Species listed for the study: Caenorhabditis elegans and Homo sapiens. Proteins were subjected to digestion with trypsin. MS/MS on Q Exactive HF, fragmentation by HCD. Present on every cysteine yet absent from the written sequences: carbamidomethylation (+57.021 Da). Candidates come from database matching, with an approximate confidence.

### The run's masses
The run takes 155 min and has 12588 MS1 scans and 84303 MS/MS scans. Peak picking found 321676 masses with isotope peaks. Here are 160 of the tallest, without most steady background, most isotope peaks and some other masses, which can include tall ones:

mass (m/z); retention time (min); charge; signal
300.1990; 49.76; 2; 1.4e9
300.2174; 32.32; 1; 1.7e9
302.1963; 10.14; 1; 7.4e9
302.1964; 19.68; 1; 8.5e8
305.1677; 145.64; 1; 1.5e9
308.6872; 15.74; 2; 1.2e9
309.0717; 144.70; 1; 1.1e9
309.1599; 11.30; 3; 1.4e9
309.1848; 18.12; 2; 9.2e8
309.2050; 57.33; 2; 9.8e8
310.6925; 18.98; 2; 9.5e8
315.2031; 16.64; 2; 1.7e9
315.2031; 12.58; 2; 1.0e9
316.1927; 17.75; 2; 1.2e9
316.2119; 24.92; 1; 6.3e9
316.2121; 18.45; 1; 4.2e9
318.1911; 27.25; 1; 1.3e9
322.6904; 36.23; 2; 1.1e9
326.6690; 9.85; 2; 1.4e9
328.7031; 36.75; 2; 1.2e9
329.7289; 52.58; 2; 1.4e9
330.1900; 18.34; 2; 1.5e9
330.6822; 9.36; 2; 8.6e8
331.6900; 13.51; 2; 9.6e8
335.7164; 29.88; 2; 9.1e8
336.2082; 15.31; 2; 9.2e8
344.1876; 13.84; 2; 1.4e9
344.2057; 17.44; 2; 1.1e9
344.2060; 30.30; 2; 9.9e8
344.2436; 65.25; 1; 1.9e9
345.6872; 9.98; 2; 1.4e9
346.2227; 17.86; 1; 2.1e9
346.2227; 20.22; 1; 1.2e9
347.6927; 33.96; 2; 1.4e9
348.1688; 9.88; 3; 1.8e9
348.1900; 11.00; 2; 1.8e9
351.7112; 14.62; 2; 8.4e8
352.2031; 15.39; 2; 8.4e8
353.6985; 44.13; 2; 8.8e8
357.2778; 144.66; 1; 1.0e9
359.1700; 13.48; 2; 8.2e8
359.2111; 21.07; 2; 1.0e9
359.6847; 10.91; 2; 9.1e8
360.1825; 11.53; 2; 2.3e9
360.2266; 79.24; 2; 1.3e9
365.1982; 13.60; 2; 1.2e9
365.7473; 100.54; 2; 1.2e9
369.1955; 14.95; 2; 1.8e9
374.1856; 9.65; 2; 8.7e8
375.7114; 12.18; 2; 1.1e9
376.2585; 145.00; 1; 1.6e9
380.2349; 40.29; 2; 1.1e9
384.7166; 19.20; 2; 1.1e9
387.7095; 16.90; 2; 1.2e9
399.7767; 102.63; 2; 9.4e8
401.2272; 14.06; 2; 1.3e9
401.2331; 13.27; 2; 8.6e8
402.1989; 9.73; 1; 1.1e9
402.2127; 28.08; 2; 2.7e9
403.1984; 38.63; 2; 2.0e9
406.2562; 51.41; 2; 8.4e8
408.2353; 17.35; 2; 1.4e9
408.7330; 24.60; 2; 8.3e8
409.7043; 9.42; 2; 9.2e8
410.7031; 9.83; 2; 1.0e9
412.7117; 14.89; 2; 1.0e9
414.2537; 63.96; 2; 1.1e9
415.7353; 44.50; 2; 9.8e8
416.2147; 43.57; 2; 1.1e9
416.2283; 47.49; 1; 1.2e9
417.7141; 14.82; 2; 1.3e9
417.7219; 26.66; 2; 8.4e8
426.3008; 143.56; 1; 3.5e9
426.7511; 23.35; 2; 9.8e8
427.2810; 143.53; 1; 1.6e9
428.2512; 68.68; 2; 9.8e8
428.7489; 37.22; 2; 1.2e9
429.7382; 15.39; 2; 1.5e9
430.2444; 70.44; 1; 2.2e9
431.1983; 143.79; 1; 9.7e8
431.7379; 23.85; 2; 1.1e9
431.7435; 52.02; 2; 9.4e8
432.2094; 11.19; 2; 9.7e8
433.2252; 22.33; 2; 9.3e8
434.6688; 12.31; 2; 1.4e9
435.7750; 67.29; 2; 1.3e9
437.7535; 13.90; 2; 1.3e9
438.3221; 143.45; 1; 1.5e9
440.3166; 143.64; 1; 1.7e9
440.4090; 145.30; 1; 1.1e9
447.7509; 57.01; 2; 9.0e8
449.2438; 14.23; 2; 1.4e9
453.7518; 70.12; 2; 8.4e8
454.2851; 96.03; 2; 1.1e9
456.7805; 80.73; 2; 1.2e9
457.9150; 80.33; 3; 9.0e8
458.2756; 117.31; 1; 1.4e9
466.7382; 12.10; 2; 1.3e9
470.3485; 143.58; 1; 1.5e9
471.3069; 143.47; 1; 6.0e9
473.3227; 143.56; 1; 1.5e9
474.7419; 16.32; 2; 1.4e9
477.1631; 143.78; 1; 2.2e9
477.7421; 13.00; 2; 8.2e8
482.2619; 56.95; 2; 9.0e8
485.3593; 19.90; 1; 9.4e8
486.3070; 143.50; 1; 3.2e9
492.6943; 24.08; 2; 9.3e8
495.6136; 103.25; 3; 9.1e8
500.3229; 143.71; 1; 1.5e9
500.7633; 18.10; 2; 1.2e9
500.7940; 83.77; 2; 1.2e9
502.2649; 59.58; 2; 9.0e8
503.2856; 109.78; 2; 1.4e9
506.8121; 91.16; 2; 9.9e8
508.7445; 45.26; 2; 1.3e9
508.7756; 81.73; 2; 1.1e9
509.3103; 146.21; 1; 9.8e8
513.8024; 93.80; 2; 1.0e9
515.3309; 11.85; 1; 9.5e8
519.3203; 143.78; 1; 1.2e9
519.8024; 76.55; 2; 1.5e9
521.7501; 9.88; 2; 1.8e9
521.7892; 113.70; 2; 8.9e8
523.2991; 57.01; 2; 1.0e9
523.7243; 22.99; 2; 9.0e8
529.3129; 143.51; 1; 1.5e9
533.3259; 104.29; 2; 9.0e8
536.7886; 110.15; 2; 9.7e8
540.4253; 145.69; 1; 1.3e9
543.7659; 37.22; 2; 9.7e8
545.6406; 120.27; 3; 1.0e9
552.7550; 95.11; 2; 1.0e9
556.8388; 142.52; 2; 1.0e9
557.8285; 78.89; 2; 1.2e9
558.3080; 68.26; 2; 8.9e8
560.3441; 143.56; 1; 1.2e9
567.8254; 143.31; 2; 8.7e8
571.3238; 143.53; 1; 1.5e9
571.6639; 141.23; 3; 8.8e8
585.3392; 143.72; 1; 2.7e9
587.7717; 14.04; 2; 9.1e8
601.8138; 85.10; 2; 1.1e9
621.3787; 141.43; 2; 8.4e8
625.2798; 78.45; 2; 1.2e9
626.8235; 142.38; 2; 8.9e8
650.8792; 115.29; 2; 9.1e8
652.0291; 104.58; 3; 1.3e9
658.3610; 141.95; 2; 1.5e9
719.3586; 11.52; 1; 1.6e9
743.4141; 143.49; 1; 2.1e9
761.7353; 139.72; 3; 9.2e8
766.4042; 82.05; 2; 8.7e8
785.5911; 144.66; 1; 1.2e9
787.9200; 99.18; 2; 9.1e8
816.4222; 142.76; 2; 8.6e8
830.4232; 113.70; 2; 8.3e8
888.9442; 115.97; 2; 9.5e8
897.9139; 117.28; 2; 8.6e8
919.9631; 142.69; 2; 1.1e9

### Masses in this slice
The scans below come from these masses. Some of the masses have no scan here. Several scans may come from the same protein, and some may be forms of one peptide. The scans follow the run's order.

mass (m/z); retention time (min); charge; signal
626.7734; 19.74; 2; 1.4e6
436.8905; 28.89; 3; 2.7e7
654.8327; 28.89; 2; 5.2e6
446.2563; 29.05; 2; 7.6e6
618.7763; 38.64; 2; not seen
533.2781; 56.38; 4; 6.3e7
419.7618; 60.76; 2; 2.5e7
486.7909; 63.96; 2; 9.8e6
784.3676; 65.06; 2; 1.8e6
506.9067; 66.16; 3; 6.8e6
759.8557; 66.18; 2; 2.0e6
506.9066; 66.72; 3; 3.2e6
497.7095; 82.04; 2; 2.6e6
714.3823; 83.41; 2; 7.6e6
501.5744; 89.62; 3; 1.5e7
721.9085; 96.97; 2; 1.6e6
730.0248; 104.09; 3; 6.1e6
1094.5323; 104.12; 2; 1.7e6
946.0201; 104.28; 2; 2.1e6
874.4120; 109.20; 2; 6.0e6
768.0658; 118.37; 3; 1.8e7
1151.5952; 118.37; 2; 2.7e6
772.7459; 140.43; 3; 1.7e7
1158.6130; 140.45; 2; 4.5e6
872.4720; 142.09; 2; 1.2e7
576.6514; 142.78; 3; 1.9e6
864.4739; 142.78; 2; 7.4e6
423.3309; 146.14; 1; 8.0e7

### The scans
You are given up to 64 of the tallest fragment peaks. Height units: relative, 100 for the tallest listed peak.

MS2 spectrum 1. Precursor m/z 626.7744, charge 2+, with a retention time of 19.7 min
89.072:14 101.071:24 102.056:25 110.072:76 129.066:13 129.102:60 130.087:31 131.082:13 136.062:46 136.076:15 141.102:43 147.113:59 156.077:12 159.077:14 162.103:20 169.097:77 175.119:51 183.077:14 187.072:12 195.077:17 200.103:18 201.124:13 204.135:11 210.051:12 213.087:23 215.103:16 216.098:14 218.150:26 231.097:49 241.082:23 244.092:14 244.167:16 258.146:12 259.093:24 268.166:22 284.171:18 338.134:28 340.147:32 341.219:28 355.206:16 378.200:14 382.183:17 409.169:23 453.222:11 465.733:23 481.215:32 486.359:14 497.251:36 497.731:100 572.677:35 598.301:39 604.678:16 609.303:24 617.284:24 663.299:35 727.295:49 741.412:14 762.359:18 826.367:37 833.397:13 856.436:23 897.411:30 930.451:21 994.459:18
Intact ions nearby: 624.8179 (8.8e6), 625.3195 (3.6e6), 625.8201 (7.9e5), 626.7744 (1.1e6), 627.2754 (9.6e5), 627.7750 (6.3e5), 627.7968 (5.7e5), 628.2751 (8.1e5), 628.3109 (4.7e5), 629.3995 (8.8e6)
Peak identities: 102.056 a1, 129.102 y1-H2O, 130.087 y1-NH3, 147.113 y1, 204.135 y2, 231.097 a2, 241.082 b2-H2O, 258.146 int. AVS, 259.093 b2, 268.166 int. PAV, 338.134 b3-H2O, 378.200 y4, 409.169 b4-H2O, 465.733 y10-CH4SO(2+), 497.731 y10(2+), 663.299 y7-CH4SO, 727.295 y7, 826.367 y8, 833.397 y9-CH4SO, 897.411 y9, 930.451 y10-CH4SO, 994.459 y10
Suggested sequence: EEPAVSM[Oxidation]DSSGK, firm
Source protein: Probable coatomer subunit beta' (copb-2, Q20168)

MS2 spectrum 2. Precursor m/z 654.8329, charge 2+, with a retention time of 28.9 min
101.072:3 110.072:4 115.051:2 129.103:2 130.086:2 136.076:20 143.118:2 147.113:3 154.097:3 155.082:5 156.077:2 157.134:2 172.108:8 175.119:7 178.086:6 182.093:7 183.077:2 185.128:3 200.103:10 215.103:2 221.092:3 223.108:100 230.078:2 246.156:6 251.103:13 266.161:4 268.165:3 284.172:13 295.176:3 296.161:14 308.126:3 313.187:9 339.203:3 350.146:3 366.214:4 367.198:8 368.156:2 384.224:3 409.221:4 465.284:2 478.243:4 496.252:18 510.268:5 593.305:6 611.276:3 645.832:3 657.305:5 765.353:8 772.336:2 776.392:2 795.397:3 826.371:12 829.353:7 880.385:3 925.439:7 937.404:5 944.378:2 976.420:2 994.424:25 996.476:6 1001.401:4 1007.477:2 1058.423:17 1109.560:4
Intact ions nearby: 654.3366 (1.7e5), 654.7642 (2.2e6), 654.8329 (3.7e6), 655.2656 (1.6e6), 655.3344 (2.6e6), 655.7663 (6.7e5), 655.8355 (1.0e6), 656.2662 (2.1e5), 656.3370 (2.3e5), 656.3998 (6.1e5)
Peak identities: 101.072 a1, 110.072 H immonium, 129.103 y1-H2O, 130.086 y1-NH3, 147.113 y1, 172.108 a2, 182.093 b2-H2O, 183.077 b2-NH3, 200.103 b2, 266.161 y2-H2O, 284.172 y2, 295.176 b3-H2O, 296.161 b3-NH3, 313.187 b3, 350.146 int. PDH, 366.214 b4-H2O, 367.198 b4-NH3, 384.224 b4, 465.284 b5-H2O, 478.243 y4-H2O, 496.252 y4, 611.276 y5, 645.832 prec-H2O(2+), 795.397 b8-H2O, 826.371 y7, 925.439 y8, 996.476 y9, 1007.477 b10-H2O, 1109.560 y10
Suggested sequence: QALAVSQDPDHK, firm
Source protein: Probable coatomer subunit beta' (copb-2, Q20168)

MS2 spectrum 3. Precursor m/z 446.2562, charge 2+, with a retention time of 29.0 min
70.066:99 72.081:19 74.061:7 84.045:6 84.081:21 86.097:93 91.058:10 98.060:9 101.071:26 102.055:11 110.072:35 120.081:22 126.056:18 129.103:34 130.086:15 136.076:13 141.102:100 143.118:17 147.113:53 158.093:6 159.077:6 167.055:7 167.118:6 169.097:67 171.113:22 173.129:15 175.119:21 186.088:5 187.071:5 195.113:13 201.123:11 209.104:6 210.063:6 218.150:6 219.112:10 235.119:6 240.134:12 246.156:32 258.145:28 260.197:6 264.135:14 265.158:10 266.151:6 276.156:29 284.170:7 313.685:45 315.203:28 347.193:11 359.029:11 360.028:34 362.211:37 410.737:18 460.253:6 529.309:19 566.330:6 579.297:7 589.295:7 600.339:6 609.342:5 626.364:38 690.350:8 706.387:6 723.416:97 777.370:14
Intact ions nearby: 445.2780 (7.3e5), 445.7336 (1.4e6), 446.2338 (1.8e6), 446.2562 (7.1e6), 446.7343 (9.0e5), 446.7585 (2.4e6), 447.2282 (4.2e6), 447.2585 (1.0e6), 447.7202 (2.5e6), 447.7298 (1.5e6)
Peak identities: 70.066 P immonium, 72.081 V immonium, 141.102 a2, 143.118 int. VA-CO, 158.093 y1-NH3, 167.118 int. PP-CO, 169.097 b2, 171.113 int. VA, 175.119 y1, 195.113 int. PP, 240.134 int. SVA-H2O, 246.156 y2, 258.145 int. SVA, 265.158 y5(2+), 266.151 b3, 313.685 y6(2+), 362.211 y7(2+), 410.737 y8(2+), 460.253 b5, 529.309 y5, 609.342 y6-NH3, 626.364 y6, 706.387 y7-NH3, 723.416 y7
Suggested sequence: APPPPSVAR, firm
Source protein: Probable coatomer subunit beta' (copb-2, Q20168)

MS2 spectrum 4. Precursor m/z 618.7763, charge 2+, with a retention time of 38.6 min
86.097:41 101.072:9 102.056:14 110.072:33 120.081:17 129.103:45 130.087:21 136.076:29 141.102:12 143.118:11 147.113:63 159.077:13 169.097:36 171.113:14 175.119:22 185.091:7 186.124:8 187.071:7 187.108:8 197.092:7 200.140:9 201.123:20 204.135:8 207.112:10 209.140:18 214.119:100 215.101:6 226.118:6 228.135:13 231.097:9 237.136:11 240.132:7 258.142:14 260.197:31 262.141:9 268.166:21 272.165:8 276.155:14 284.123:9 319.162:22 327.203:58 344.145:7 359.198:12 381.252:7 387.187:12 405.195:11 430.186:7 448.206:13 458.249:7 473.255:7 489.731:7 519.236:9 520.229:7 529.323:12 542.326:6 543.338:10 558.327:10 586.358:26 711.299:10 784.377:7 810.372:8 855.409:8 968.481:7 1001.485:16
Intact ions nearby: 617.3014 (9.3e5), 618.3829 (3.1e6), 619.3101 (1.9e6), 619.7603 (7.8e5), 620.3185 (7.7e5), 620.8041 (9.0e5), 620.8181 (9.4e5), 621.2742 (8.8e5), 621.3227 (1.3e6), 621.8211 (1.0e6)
Relative to scan 1, the neutral mass is about 16.00 Da lighter. The peaks in common include scan 1's y1 and y2. Moved by the same mass, divided by the ion's charge: that scan's y7 to 711.299, y8 to 810.372, y10(2+) to 489.731.
Peak identities: 102.056 a1, 129.103 y1-H2O, 130.087 y1-NH3, 147.113 y1, 186.124 y2-H2O, 187.108 y2-NH3, 204.135 y2, 231.097 a2, 489.731 y10(2+), 711.299 y7, 810.372 y8
Suggested sequence: EEPAVSMDSSGK, good
Source protein: Probable coatomer subunit beta' (copb-2, Q20168)

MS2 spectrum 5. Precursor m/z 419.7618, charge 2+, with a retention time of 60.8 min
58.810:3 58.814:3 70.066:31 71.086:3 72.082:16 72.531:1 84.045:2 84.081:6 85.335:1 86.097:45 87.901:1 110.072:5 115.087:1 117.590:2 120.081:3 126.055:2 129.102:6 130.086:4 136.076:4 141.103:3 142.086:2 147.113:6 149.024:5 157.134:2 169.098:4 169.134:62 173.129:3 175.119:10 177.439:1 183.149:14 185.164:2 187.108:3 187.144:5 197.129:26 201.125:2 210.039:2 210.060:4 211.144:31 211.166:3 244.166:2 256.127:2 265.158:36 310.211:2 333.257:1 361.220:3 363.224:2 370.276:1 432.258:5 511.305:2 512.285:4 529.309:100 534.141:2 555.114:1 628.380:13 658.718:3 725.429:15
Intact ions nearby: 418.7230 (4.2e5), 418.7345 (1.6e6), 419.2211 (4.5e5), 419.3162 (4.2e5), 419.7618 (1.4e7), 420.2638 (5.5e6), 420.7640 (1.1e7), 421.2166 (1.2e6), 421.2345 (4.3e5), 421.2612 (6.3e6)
Peak identities: 70.066 P immonium, 72.082 V immonium, 86.097 L/I immonium, 141.103 int. PA-CO, 169.098 int. PA, 169.134 int. PV-CO, 175.119 y1, 183.149 a2, 187.108 int. SV, 197.129 int. PV, 211.144 b2, 256.127 int. PAS, 265.158 y5(2+), 310.211 b3, 361.220 y3, 363.224 y7(2+), 432.258 y4, 511.305 y5-H2O, 512.285 y5-NH3, 529.309 y5, 628.380 y6, 725.429 y7
Suggested sequence: IPVPASVR, firm
Source protein: Probable coatomer subunit beta' (copb-2, Q20168)

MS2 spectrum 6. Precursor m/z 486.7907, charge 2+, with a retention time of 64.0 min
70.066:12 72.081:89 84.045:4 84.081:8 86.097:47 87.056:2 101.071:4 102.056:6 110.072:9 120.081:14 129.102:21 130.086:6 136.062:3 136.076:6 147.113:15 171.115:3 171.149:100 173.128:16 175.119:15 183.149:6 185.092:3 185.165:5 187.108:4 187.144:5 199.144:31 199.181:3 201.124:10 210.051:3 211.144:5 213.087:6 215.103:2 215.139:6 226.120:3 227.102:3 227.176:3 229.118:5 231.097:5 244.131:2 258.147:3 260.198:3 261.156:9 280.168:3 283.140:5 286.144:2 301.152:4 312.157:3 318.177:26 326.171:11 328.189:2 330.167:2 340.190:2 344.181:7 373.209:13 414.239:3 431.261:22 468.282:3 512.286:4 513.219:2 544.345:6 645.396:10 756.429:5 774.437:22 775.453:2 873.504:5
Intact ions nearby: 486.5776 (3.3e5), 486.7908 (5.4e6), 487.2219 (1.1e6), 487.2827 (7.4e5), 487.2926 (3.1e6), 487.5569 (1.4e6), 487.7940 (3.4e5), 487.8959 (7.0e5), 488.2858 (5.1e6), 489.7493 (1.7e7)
Peak identities: 72.081 V immonium, 84.045 E-H2O immonium, 84.081 K-NH3 immonium, 86.097 L/I immonium, 87.056 N immonium, 102.056 E immonium, 129.102 y1-H2O, 130.086 y1-NH3, 147.113 y1, 171.149 a2, 187.144 int. TI-CO, 199.144 b2, 199.181 int. IL-CO, 201.124 int. VE-CO, 213.087 int. ET-H2O, 215.139 int. TI, 227.176 int. IL, 229.118 int. VE, 231.097 int. ET, 244.131 y2-NH3, 261.156 y2, 301.152 y3-NH3, 312.157 int. VET-H2O, 318.177 y3, 326.171 int. ETI-H2O, 328.189 b3, 330.167 int. VET, 344.181 int. ETI, 414.239 y4-NH3, 431.261 y4, 544.345 y5, 645.396 y6, 756.429 y7-H2O, 774.437 y7, 873.504 y8
Suggested sequence: VVETILGNK, firm
Source protein: CaDmium Responsive (cdr-7, G5EBH4)

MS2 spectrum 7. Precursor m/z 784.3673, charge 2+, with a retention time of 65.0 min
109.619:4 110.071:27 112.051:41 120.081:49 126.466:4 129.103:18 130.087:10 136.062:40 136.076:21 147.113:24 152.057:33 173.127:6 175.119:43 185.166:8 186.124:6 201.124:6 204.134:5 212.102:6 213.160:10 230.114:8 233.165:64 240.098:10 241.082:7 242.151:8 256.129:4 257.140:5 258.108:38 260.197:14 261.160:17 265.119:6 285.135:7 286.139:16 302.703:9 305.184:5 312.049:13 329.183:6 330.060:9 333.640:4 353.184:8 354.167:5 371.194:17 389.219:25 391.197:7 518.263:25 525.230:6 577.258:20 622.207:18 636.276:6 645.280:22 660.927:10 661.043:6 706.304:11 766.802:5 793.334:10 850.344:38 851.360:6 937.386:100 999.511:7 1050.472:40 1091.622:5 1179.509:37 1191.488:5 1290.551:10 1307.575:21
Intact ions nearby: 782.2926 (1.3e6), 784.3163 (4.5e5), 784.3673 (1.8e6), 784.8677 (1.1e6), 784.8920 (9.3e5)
Peak identities: 120.081 F immonium, 173.127 int. IS-CO, 175.119 y1, 201.124 int. IS, 230.114 int. QE-CO, 233.165 a2, 240.098 int. QE-H2O, 242.151 int. IQ, 258.108 int. QE, 261.160 b2, 353.184 int. IQE-H2O, 371.194 int. IQE, 389.219 b3, 391.197 y3, 518.263 b4, 577.258 y5, 645.280 y12-H2O(2+), 706.304 y6, 793.334 y7, 937.386 y9, 1050.472 y10, 1179.509 y11, 1290.551 y12-NH3, 1307.575 y12
Suggested sequence: FIQEISGSEGETDR, firm
Source protein: THO complex subunit 5 (thoc-5, C2BR94)

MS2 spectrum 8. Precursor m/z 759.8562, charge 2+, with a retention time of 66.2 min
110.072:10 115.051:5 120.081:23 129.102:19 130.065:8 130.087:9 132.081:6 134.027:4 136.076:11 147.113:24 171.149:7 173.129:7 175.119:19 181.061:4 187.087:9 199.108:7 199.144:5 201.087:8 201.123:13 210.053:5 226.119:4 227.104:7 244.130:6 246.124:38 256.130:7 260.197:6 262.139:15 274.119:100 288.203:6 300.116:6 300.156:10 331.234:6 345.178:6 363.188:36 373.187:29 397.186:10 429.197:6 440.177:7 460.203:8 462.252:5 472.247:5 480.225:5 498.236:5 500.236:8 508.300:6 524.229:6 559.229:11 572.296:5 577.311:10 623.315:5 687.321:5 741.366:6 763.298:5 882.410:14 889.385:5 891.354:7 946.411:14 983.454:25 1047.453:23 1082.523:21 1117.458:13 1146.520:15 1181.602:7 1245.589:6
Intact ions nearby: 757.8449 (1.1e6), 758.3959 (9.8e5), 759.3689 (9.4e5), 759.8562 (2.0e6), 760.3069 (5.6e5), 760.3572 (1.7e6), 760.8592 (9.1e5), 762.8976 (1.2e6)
Peak identities: 110.072 H immonium, 175.119 y1, 246.124 a2, 274.119 b2, 288.203 y2, 345.178 int. VTGS, 373.187 b3, 508.300 y4-CH4SO, 524.229 y9(2+), 572.296 y4, 687.321 y5, 882.410 y8-CH4SO, 889.385 y7, 946.411 y8, 983.454 y9-CH4SO, 1047.453 y9, 1082.523 y10-CH4SO, 1146.520 y10, 1245.589 y11
Suggested sequence: SWVVTGSDDM[Oxidation]HIR, firm
Source protein: Probable coatomer subunit beta' (copb-2, Q20168)

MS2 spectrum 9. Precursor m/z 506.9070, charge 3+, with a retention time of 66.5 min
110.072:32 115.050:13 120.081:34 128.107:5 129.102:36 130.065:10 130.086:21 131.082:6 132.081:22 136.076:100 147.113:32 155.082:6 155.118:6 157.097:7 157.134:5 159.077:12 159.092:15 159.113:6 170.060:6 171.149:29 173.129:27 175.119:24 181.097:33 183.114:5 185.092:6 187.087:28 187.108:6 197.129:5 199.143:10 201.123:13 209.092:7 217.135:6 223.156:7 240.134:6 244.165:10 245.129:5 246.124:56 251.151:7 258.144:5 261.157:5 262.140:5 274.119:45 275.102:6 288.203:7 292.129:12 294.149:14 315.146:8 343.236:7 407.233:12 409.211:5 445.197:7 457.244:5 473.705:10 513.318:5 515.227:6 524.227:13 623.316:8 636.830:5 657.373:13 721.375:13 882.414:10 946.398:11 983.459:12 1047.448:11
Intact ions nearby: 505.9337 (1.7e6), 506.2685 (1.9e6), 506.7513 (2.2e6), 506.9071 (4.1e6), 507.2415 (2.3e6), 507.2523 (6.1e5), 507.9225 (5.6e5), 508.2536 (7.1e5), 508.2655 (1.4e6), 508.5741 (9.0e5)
The same neutral mass as scan 8, in a different charge state and at about the same time. Shared peaks include scan 8's b2, y1, y2, y8, y9 and y9(2+).
Peak identities: 110.072 H immonium, 159.092 W immonium, 175.119 y1, 240.134 int. VTG-H2O, 246.124 a2, 258.144 int. VTG, 274.119 b2, 288.203 y2, 445.197 y7(2+), 473.705 y8(2+), 515.227 y9-H2O(2+), 524.227 y9(2+), 946.398 y8, 983.459 y9-CH4SO, 1047.448 y9
Suggested sequence: SWVVTGSDDM[Oxidation]HIR, firm
Source protein: Probable coatomer subunit beta' (copb-2, Q20168)

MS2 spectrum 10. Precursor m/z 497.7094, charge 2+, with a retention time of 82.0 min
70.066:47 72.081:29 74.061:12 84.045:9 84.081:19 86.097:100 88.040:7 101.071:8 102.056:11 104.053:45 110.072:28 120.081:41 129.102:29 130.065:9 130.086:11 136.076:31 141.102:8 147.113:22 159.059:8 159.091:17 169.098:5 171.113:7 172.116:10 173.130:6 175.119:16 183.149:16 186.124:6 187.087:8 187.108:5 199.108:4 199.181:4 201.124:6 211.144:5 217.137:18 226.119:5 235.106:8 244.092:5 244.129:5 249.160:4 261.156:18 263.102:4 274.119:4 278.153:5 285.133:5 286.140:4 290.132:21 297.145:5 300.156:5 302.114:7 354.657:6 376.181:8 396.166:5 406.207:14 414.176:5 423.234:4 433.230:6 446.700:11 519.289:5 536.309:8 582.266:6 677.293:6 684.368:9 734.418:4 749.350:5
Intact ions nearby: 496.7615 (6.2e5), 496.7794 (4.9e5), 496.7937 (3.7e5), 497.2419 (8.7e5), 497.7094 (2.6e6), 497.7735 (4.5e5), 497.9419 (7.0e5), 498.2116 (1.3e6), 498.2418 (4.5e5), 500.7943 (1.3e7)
Peak identities: 84.081 K-NH3 immonium, 88.040 D immonium, 104.053 M immonium, 129.102 y1-H2O, 130.086 y1-NH3, 147.113 y1, 159.091 W immonium, 244.129 y2-NH3, 261.156 y2, 290.132 a2, 376.181 y3, 677.293 y5
Suggested sequence: MWDWDNK, good
Source protein: Probable coatomer subunit beta' (copb-2, Q20168)

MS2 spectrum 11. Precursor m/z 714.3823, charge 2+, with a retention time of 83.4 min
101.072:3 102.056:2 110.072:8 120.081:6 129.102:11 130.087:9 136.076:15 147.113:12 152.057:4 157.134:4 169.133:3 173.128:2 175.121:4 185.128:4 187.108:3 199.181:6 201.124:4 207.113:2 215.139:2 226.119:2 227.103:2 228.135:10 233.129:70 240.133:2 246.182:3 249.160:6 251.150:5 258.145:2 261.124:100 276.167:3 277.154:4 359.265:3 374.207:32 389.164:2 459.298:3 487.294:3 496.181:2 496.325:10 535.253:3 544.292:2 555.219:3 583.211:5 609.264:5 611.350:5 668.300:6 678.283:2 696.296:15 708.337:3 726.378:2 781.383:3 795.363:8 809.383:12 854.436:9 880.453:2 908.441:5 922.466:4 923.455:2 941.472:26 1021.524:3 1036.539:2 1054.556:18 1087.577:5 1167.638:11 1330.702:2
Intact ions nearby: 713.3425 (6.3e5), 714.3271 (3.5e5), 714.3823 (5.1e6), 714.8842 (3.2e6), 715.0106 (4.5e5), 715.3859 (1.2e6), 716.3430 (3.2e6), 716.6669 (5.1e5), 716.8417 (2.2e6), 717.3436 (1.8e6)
Peak identities: 110.072 H immonium, 129.102 y1-H2O, 130.087 y1-NH3, 136.076 Y immonium, 147.113 y1, 173.128 int. IS-CO, 201.124 int. IS, 233.129 a2, 240.133 int. ISG-H2O, 246.182 y2, 249.160 int. YI-CO, 251.150 int. HL, 258.145 int. ISG, 261.124 b2, 277.154 int. YI, 359.265 y3, 374.207 b3, 459.298 a4, 487.294 b4, 496.325 y4, 535.253 b10(2+), 611.350 y5, 726.378 y6, 854.436 y8, 923.455 y9-H2O, 941.472 y9, 1036.539 y10-H2O, 1054.556 y10, 1167.638 y11, 1330.702 y12
Suggested sequence: PYIISGADDHLVK, firm
Source protein: Probable coatomer subunit beta' (copb-2, Q20168)

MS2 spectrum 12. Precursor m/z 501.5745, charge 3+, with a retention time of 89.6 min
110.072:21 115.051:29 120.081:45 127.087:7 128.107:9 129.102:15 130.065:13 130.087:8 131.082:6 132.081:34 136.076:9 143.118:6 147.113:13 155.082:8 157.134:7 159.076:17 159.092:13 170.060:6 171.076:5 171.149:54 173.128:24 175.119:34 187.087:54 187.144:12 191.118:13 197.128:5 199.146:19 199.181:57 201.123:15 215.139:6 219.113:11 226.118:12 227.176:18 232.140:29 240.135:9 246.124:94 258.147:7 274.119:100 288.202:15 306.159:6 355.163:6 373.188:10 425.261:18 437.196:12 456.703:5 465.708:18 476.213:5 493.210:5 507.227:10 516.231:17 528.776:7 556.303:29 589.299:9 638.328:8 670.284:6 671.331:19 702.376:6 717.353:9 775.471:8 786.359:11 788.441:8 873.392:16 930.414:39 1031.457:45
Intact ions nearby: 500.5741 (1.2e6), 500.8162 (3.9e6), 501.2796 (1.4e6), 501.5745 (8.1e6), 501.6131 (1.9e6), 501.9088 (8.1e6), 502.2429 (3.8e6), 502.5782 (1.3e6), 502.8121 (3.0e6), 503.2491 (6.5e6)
Against scan 8, the neutral mass is about 16.00 Da lighter. The peaks in common include that scan's b2, b3, y1 and y2. Shifted by that mass: scan 8's y4 to 556.303, y5 to 671.331, y7 to 873.392, y8 to 930.414, y9 to 1031.457.
Peak identities: 110.072 H immonium, 131.082 int. TG-CO, 159.076 int. TG, 159.092 W immonium, 171.149 int. VV-CO, 173.128 int. VT-CO, 175.119 y1, 199.146 int. VV, 201.123 int. VT, 240.135 int. VTG-H2O, 246.124 a2, 258.147 int. VTG, 274.119 b2, 288.202 y2, 373.188 b3, 425.261 y3, 437.196 y7(2+), 456.703 y8-H2O(2+), 465.708 y8(2+), 507.227 y9-H2O(2+), 516.231 y9(2+), 556.303 y4, 671.331 y5, 717.353 b7, 786.359 y6, 873.392 y7, 930.414 y8, 1031.457 y9
Suggested sequence: SWVVTGSDDMHIR, firm
Source protein: Probable coatomer subunit beta' (copb-2, Q20168)

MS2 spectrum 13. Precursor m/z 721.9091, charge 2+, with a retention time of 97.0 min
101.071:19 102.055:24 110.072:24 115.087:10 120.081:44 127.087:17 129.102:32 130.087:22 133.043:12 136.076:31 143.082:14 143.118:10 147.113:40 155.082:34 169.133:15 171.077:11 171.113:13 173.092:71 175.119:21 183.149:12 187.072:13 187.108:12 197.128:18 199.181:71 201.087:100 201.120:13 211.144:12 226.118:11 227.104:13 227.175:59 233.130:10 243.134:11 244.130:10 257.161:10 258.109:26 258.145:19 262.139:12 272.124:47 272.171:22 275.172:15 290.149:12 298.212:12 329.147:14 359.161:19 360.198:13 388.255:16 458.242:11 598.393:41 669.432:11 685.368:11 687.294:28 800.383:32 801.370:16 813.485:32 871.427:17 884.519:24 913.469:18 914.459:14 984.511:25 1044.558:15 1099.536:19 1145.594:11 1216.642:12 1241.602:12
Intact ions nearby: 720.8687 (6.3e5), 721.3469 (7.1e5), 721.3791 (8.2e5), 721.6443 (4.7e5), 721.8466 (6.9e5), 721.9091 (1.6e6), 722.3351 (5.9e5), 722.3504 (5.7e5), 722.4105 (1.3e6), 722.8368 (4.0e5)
Peak identities: 101.071 Q immonium, 129.102 y1-H2O, 130.087 y1-NH3, 133.043 C(cam) immonium, 147.113 y1, 199.181 a2, 227.175 b2, 257.161 y2-H2O, 258.145 y2-NH3, 275.172 y2, 298.212 b3, 388.255 y3, 598.393 y5, 669.432 y6, 813.485 y8, 884.519 y9, 1044.558 y10, 1145.594 y11, 1216.642 y12
Suggested sequence: LLATCAGSAPLLQK, firm
Source protein: Probable coatomer subunit beta' (copb-2, Q20168)

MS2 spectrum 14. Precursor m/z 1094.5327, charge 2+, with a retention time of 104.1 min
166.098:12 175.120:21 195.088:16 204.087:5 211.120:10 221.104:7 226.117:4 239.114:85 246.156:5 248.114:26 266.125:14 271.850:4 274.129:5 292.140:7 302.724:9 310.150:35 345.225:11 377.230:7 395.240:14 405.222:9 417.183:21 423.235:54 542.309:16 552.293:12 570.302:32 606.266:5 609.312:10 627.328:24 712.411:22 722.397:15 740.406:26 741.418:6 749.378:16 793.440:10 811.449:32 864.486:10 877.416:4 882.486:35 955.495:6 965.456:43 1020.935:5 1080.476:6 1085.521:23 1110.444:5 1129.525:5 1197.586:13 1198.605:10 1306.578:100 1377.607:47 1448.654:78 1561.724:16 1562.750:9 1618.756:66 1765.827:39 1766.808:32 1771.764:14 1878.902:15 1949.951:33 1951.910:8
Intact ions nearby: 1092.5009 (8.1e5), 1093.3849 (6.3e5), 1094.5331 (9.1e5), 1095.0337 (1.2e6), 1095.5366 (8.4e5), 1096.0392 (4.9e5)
Peak identities: 175.120 y1, 211.120 a2, 221.104 b2-H2O, 239.114 b2, 246.156 y2, 292.140 b3-H2O, 310.150 b3, 345.225 y3, 395.240 a4, 405.222 b4-H2O, 423.235 b4, 542.309 a5, 552.293 b5-H2O, 570.302 b5, 609.312 b6-H2O, 627.328 b6, 712.411 a7, 722.397 b7-H2O, 740.406 b7, 749.378 y7, 793.440 b8-H2O, 811.449 b8, 864.486 b9-H2O, 882.486 b9, 965.456 y9, 1080.476 y10, 1085.521 prec-H2O(2+), 1306.578 y12, 1377.607 y13, 1448.654 y14, 1561.724 y15, 1618.756 y16, 1765.827 y17, 1878.902 y18, 1949.951 y19
Suggested sequence: HTALFGIAAPEDSESSTEVAR, firm
Source protein: THO complex subunit 5 (thoc-5, C2BR94)

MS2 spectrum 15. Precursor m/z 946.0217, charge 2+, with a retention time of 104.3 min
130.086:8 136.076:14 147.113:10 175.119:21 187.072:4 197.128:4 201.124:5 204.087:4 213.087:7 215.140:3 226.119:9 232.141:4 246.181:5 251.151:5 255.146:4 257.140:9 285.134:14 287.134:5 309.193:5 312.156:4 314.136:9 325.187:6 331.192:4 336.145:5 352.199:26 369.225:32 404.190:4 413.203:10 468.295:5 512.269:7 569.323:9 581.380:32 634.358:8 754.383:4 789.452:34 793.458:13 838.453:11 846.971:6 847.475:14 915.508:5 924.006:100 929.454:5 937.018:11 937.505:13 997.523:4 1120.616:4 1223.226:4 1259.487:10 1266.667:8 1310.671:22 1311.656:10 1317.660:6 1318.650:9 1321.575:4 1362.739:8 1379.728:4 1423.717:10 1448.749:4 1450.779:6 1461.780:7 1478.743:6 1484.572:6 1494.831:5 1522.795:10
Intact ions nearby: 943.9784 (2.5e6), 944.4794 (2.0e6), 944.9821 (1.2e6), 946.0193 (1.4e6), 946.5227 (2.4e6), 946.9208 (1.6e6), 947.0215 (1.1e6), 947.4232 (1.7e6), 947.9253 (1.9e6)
Peak identities: 175.119 y1, 197.128 int. VP, 213.087 int. PD, 255.146 y2-NH3, 312.156 int. PDV, 314.136 b3, 352.199 y3-NH3, 369.225 y3, 413.203 b4, 468.295 y4, 512.269 b5, 569.323 y10(2+), 581.380 y5, 789.452 y14(2+), 793.458 y7, 838.453 y15-NH3(2+), 846.971 y15(2+), 937.018 prec-H2O(2+), 937.505 prec-NH3(2+), 1120.616 y10-NH3, 1266.667 y11, 1310.671 b12, 1362.739 y12-NH3, 1423.717 b13, 1461.780 y13-NH3, 1522.795 b14
Suggested sequence: TPDVVLETSRPDIVPPR, firm
Source protein: Probable coatomer subunit beta' (copb-2, Q20168)

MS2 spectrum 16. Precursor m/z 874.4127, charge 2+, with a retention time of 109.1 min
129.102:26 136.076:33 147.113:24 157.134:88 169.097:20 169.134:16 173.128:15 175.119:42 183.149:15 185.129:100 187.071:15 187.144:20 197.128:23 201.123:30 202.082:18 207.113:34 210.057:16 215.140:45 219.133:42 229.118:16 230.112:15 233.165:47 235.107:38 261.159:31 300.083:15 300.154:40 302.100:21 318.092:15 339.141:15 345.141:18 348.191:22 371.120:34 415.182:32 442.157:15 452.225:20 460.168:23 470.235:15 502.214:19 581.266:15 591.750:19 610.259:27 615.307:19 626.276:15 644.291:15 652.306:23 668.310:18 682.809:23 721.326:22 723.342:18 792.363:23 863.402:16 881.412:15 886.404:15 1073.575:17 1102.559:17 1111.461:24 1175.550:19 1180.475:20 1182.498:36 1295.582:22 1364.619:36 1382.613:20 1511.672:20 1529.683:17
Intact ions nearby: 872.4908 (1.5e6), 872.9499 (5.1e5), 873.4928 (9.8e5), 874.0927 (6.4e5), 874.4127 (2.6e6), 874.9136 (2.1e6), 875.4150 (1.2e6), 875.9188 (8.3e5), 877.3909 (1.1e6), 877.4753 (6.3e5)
Peak identities: 157.134 a2, 185.129 b2, 201.123 y2-H2O, 219.133 y2, 230.112 int. SAA, 300.083 int. DDS-H2O, 300.154 b3, 318.092 int. DDS, 339.141 int. SHN, 345.141 int. DSAA, 348.191 y3-H2O, 415.182 b4, 452.225 int. SHNI, 502.214 b5, 591.750 b12(2+), 626.276 b7-H2O, 644.291 b7, 682.809 b14-H2O(2+), 1182.498 b12, 1295.582 b13, 1382.613 b14, 1511.672 b15-H2O, 1529.683 b15
Suggested sequence: LADDSAAAESHNISFLS, firm
Source protein: Probable coatomer subunit beta' (copb-2, Q20168)

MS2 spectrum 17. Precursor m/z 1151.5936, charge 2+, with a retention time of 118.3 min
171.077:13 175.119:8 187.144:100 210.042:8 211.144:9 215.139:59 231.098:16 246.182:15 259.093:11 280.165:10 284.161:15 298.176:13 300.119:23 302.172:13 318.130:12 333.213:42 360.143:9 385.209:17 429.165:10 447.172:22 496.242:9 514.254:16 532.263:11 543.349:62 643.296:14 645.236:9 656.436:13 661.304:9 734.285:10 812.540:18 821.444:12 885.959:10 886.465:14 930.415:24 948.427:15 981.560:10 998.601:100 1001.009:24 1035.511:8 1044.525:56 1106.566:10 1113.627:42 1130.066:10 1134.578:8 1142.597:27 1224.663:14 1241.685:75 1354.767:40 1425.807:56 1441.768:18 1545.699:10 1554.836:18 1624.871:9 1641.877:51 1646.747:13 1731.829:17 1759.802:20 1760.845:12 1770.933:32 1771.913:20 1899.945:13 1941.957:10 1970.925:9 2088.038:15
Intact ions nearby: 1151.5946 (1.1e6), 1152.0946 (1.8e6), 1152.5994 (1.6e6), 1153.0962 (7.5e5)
Peak identities: 187.144 a2, 211.144 int. LP, 215.139 b2, 231.098 int. TE, 246.182 y2, 259.093 int. EE, 280.165 int. PLS-H2O, 284.161 b3-H2O, 298.176 int. PLS, 300.119 int. STE-H2O, 302.172 b3, 318.130 int. STE, 333.213 y3, 360.143 int. TEE, 385.209 b4-H2O, 447.172 int. STEE, 514.254 b5-H2O, 532.263 b5, 543.349 y5, 643.296 b6-H2O, 656.436 y6, 661.304 b6, 812.540 y7, 821.444 y15(2+), 885.959 y16(2+), 886.465 y16(2+) M+1, 930.415 b9-H2O, 948.427 b9, 981.560 y9-NH3, 998.601 y9, 1001.009 y18(2+), 1035.511 y19-H2O(2+), 1044.525 y19(2+), 1113.627 y10, 1142.597 prec-H2O(2+), 1224.663 y11-NH3, 1241.685 y11, 1354.767 y12, 1425.807 y13, 1554.836 y14, 1624.871 y15-NH3, 1641.877 y15, 1646.747 b15, 1770.933 y16, 1899.945 y17, 2088.038 y19
Suggested sequence: TISTEESEAIQDGERLPLSVK, firm
Source protein: Probable coatomer subunit beta' (copb-2, Q20168)

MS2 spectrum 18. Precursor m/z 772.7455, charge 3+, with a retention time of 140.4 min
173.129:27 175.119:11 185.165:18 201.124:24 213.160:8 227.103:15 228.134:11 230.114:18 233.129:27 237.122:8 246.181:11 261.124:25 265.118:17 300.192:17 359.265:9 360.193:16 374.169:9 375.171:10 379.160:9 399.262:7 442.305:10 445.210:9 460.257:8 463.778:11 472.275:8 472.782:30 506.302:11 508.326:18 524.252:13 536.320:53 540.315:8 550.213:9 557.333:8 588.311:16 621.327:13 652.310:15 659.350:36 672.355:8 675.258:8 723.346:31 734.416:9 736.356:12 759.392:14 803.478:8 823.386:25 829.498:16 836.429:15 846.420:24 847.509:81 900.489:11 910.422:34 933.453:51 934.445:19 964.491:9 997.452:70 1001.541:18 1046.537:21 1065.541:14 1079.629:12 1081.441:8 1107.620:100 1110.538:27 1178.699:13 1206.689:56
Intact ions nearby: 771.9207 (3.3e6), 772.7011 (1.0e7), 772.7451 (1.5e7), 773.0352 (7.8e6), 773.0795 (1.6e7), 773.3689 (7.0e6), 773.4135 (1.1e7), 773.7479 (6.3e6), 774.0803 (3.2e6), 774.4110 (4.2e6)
Peak identities: 173.129 a2, 185.165 int. LV-CO, 201.124 b2, 213.160 int. LV, 233.129 int. PY-CO, 246.181 y2, 261.124 int. PY, 300.192 b3, 359.265 y3, 360.193 int. PYV, 399.262 b4, 442.305 y4-CH4SO, 463.778 b9-H2O(2+), 472.782 b9(2+), 506.302 y4, 508.326 a5, 536.320 b5, 557.333 y5-CH4SO, 621.327 y5, 672.355 y6-CH4SO, 734.416 b7, 736.356 y6, 759.392 y7-CH4SO, 823.386 y7, 829.498 b8-H2O, 846.420 y8-CH4SO, 847.509 b8, 910.422 y8, 933.453 y9-CH4SO, 997.452 y9, 1046.537 y10-CH4SO, 1079.629 a10, 1107.620 b10, 1110.538 y10, 1178.699 a11, 1206.689 b11
Suggested sequence: SLVVHPTLPYVISSSDDM[Oxidation]LVK, firm
Source protein: Probable coatomer subunit beta' (copb-2, Q20168)

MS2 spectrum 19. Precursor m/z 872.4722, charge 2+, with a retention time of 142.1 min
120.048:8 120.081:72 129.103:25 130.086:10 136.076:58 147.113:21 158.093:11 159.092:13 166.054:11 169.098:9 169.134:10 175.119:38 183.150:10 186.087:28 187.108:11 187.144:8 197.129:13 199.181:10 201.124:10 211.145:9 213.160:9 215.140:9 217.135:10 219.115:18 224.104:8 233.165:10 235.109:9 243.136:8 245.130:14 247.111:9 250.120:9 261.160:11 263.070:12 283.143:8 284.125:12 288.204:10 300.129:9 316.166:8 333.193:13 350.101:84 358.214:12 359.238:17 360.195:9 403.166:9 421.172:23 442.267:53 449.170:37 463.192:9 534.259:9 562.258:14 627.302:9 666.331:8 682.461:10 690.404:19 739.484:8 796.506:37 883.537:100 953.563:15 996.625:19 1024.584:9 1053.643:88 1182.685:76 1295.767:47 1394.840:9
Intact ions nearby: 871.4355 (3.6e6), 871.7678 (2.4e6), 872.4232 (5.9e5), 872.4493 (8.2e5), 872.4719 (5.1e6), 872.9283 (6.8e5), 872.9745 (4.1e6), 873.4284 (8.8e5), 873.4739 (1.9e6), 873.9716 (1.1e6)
Peak identities: 158.093 y1-NH3, 175.119 y1, 183.150 int. PL-CO, 201.124 int. IS, 211.145 int. PL, 213.160 int. VL, 215.140 int. LE-CO, 219.115 int. M[Oxidation]V-CO, 243.136 int. LE, 247.111 int. M[Oxidation]V, 263.070 int. DM[Oxidation], 288.204 y2, 350.101 b3, 359.238 y3, 360.195 int. M[Oxidation]VL, 421.172 a4, 442.267 y9(2+), 449.170 b4, 534.259 a5, 562.258 b5, 627.302 b6-CH4SO, 682.461 y6, 739.484 y7, 796.506 y8, 883.537 y9, 996.625 y10, 1053.643 y11, 1182.685 y12, 1295.767 y13, 1394.840 y14
Suggested sequence: SDM[Oxidation]VLEGISGGPLLALR, firm
Source protein: Probable coatomer subunit beta' (copb-2, Q20168)

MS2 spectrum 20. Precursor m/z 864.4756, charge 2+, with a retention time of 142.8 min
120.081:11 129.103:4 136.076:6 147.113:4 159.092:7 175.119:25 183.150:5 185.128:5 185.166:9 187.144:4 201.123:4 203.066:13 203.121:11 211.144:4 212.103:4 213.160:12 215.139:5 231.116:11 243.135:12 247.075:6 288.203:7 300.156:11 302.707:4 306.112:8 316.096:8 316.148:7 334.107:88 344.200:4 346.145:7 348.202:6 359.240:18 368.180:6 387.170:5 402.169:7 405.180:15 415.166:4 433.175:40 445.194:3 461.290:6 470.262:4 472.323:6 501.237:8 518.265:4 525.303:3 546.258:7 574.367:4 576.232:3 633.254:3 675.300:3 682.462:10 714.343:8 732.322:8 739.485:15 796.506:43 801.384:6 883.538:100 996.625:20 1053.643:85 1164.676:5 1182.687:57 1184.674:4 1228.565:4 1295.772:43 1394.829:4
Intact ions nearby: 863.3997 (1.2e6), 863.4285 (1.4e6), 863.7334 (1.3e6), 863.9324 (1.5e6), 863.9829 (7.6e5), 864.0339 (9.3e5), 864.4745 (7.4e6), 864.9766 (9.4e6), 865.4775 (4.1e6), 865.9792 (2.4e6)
Compared with scan 19, this peptide measures about 15.99 Da lighter. Shared peaks include scan 19's y7, y8, y9, y10, y11, y12, y13 and y14. Moved by the same mass: scan 19's b3 to 334.107, b4 to 433.175, b5 to 546.258.
Peak identities: 175.119 y1, 183.150 int. PL-CO, 185.128 int. LA, 185.166 int. VL-CO, 201.123 int. IS, 203.066 b2, 203.121 int. MV-CO, 211.144 int. PL, 212.103 int. GGP, 213.160 int. VL, 215.139 int. LE-CO, 231.116 int. MV, 243.135 int. LE, 247.075 int. DM, 288.203 y2, 300.156 int. LEG, 306.112 a3, 316.096 b3-H2O, 334.107 b3, 344.200 int. MVL, 346.145 int. DMV, 359.240 y3, 405.180 a4, 415.166 b4-H2O, 433.175 b4, 472.323 y4, 518.265 a5, 546.258 b5, 675.300 b6, 682.462 y6, 732.322 b7, 739.485 y7, 796.506 y8, 883.538 y9, 996.625 y10, 1053.643 y11, 1164.676 y12-H2O, 1182.687 y12, 1295.772 y13, 1394.829 y14
Suggested sequence: SDMVLEGISGGPLLALR, firm
Source protein: Probable coatomer subunit beta' (copb-2, Q20168)

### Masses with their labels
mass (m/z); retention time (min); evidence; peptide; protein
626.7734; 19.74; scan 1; EEPAVSM[Oxidation]DSSGK; copb-2
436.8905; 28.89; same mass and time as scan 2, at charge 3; QALAVSQDPDHK; copb-2
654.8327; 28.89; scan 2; QALAVSQDPDHK; copb-2
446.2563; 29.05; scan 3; APPPPSVAR; copb-2
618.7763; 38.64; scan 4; EEPAVSMDSSGK; copb-2
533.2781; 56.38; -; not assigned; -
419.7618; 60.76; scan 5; IPVPASVR; copb-2
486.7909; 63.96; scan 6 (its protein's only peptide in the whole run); VVETILGNK; cdr-7 (rests on one peptide)
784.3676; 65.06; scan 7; FIQEISGSEGETDR; thoc-5
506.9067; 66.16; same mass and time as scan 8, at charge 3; SWVVTGSDDM[Oxidation]HIR; copb-2
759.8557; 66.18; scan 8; SWVVTGSDDM[Oxidation]HIR; copb-2
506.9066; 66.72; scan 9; SWVVTGSDDM[Oxidation]HIR; copb-2
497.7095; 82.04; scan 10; MWDWDNK; copb-2
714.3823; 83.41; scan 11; PYIISGADDHLVK; copb-2
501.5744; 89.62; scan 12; SWVVTGSDDMHIR; copb-2
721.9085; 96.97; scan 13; LLATCAGSAPLLQK; copb-2
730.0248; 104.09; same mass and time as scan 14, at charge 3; HTALFGIAAPEDSESSTEVAR; thoc-5
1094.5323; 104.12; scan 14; HTALFGIAAPEDSESSTEVAR; thoc-5
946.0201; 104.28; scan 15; TPDVVLETSRPDIVPPR; copb-2
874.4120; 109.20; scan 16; LADDSAAAESHNISFLS; copb-2
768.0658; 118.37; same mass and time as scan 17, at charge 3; TISTEESEAIQDGERLPLSVK; copb-2
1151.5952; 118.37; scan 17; TISTEESEAIQDGERLPLSVK; copb-2
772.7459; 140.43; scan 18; SLVVHPTLPYVISSSDDM[Oxidation]LVK; copb-2
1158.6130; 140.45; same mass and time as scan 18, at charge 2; SLVVHPTLPYVISSSDDM[Oxidation]LVK; copb-2
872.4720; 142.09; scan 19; SDM[Oxidation]VLEGISGGPLLALR; copb-2
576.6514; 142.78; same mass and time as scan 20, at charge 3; SDMVLEGISGGPLLALR; copb-2
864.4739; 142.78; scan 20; SDMVLEGISGGPLLALR; copb-2
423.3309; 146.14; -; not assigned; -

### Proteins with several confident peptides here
- Scans 1, 2, 3, 4, 5, 8, 9, 10, 11, 12, 13, 15, 16, 17, 18, 19 and 20: 13 peptides of Probable coatomer subunit beta' (copb-2, Q20168). These scans cover residues 70-82, 104-131, 200-212, 302-313, 329-349, 429-445, 632-643, 700-730, 820-827, 872-880 and 935-951 of its 1000 residues.
- Scans 7 and 14: 2 peptides of THO complex subunit 5 (thoc-5, C2BR94). These scans cover residues 427-440 and 546-566 of its 599 residues.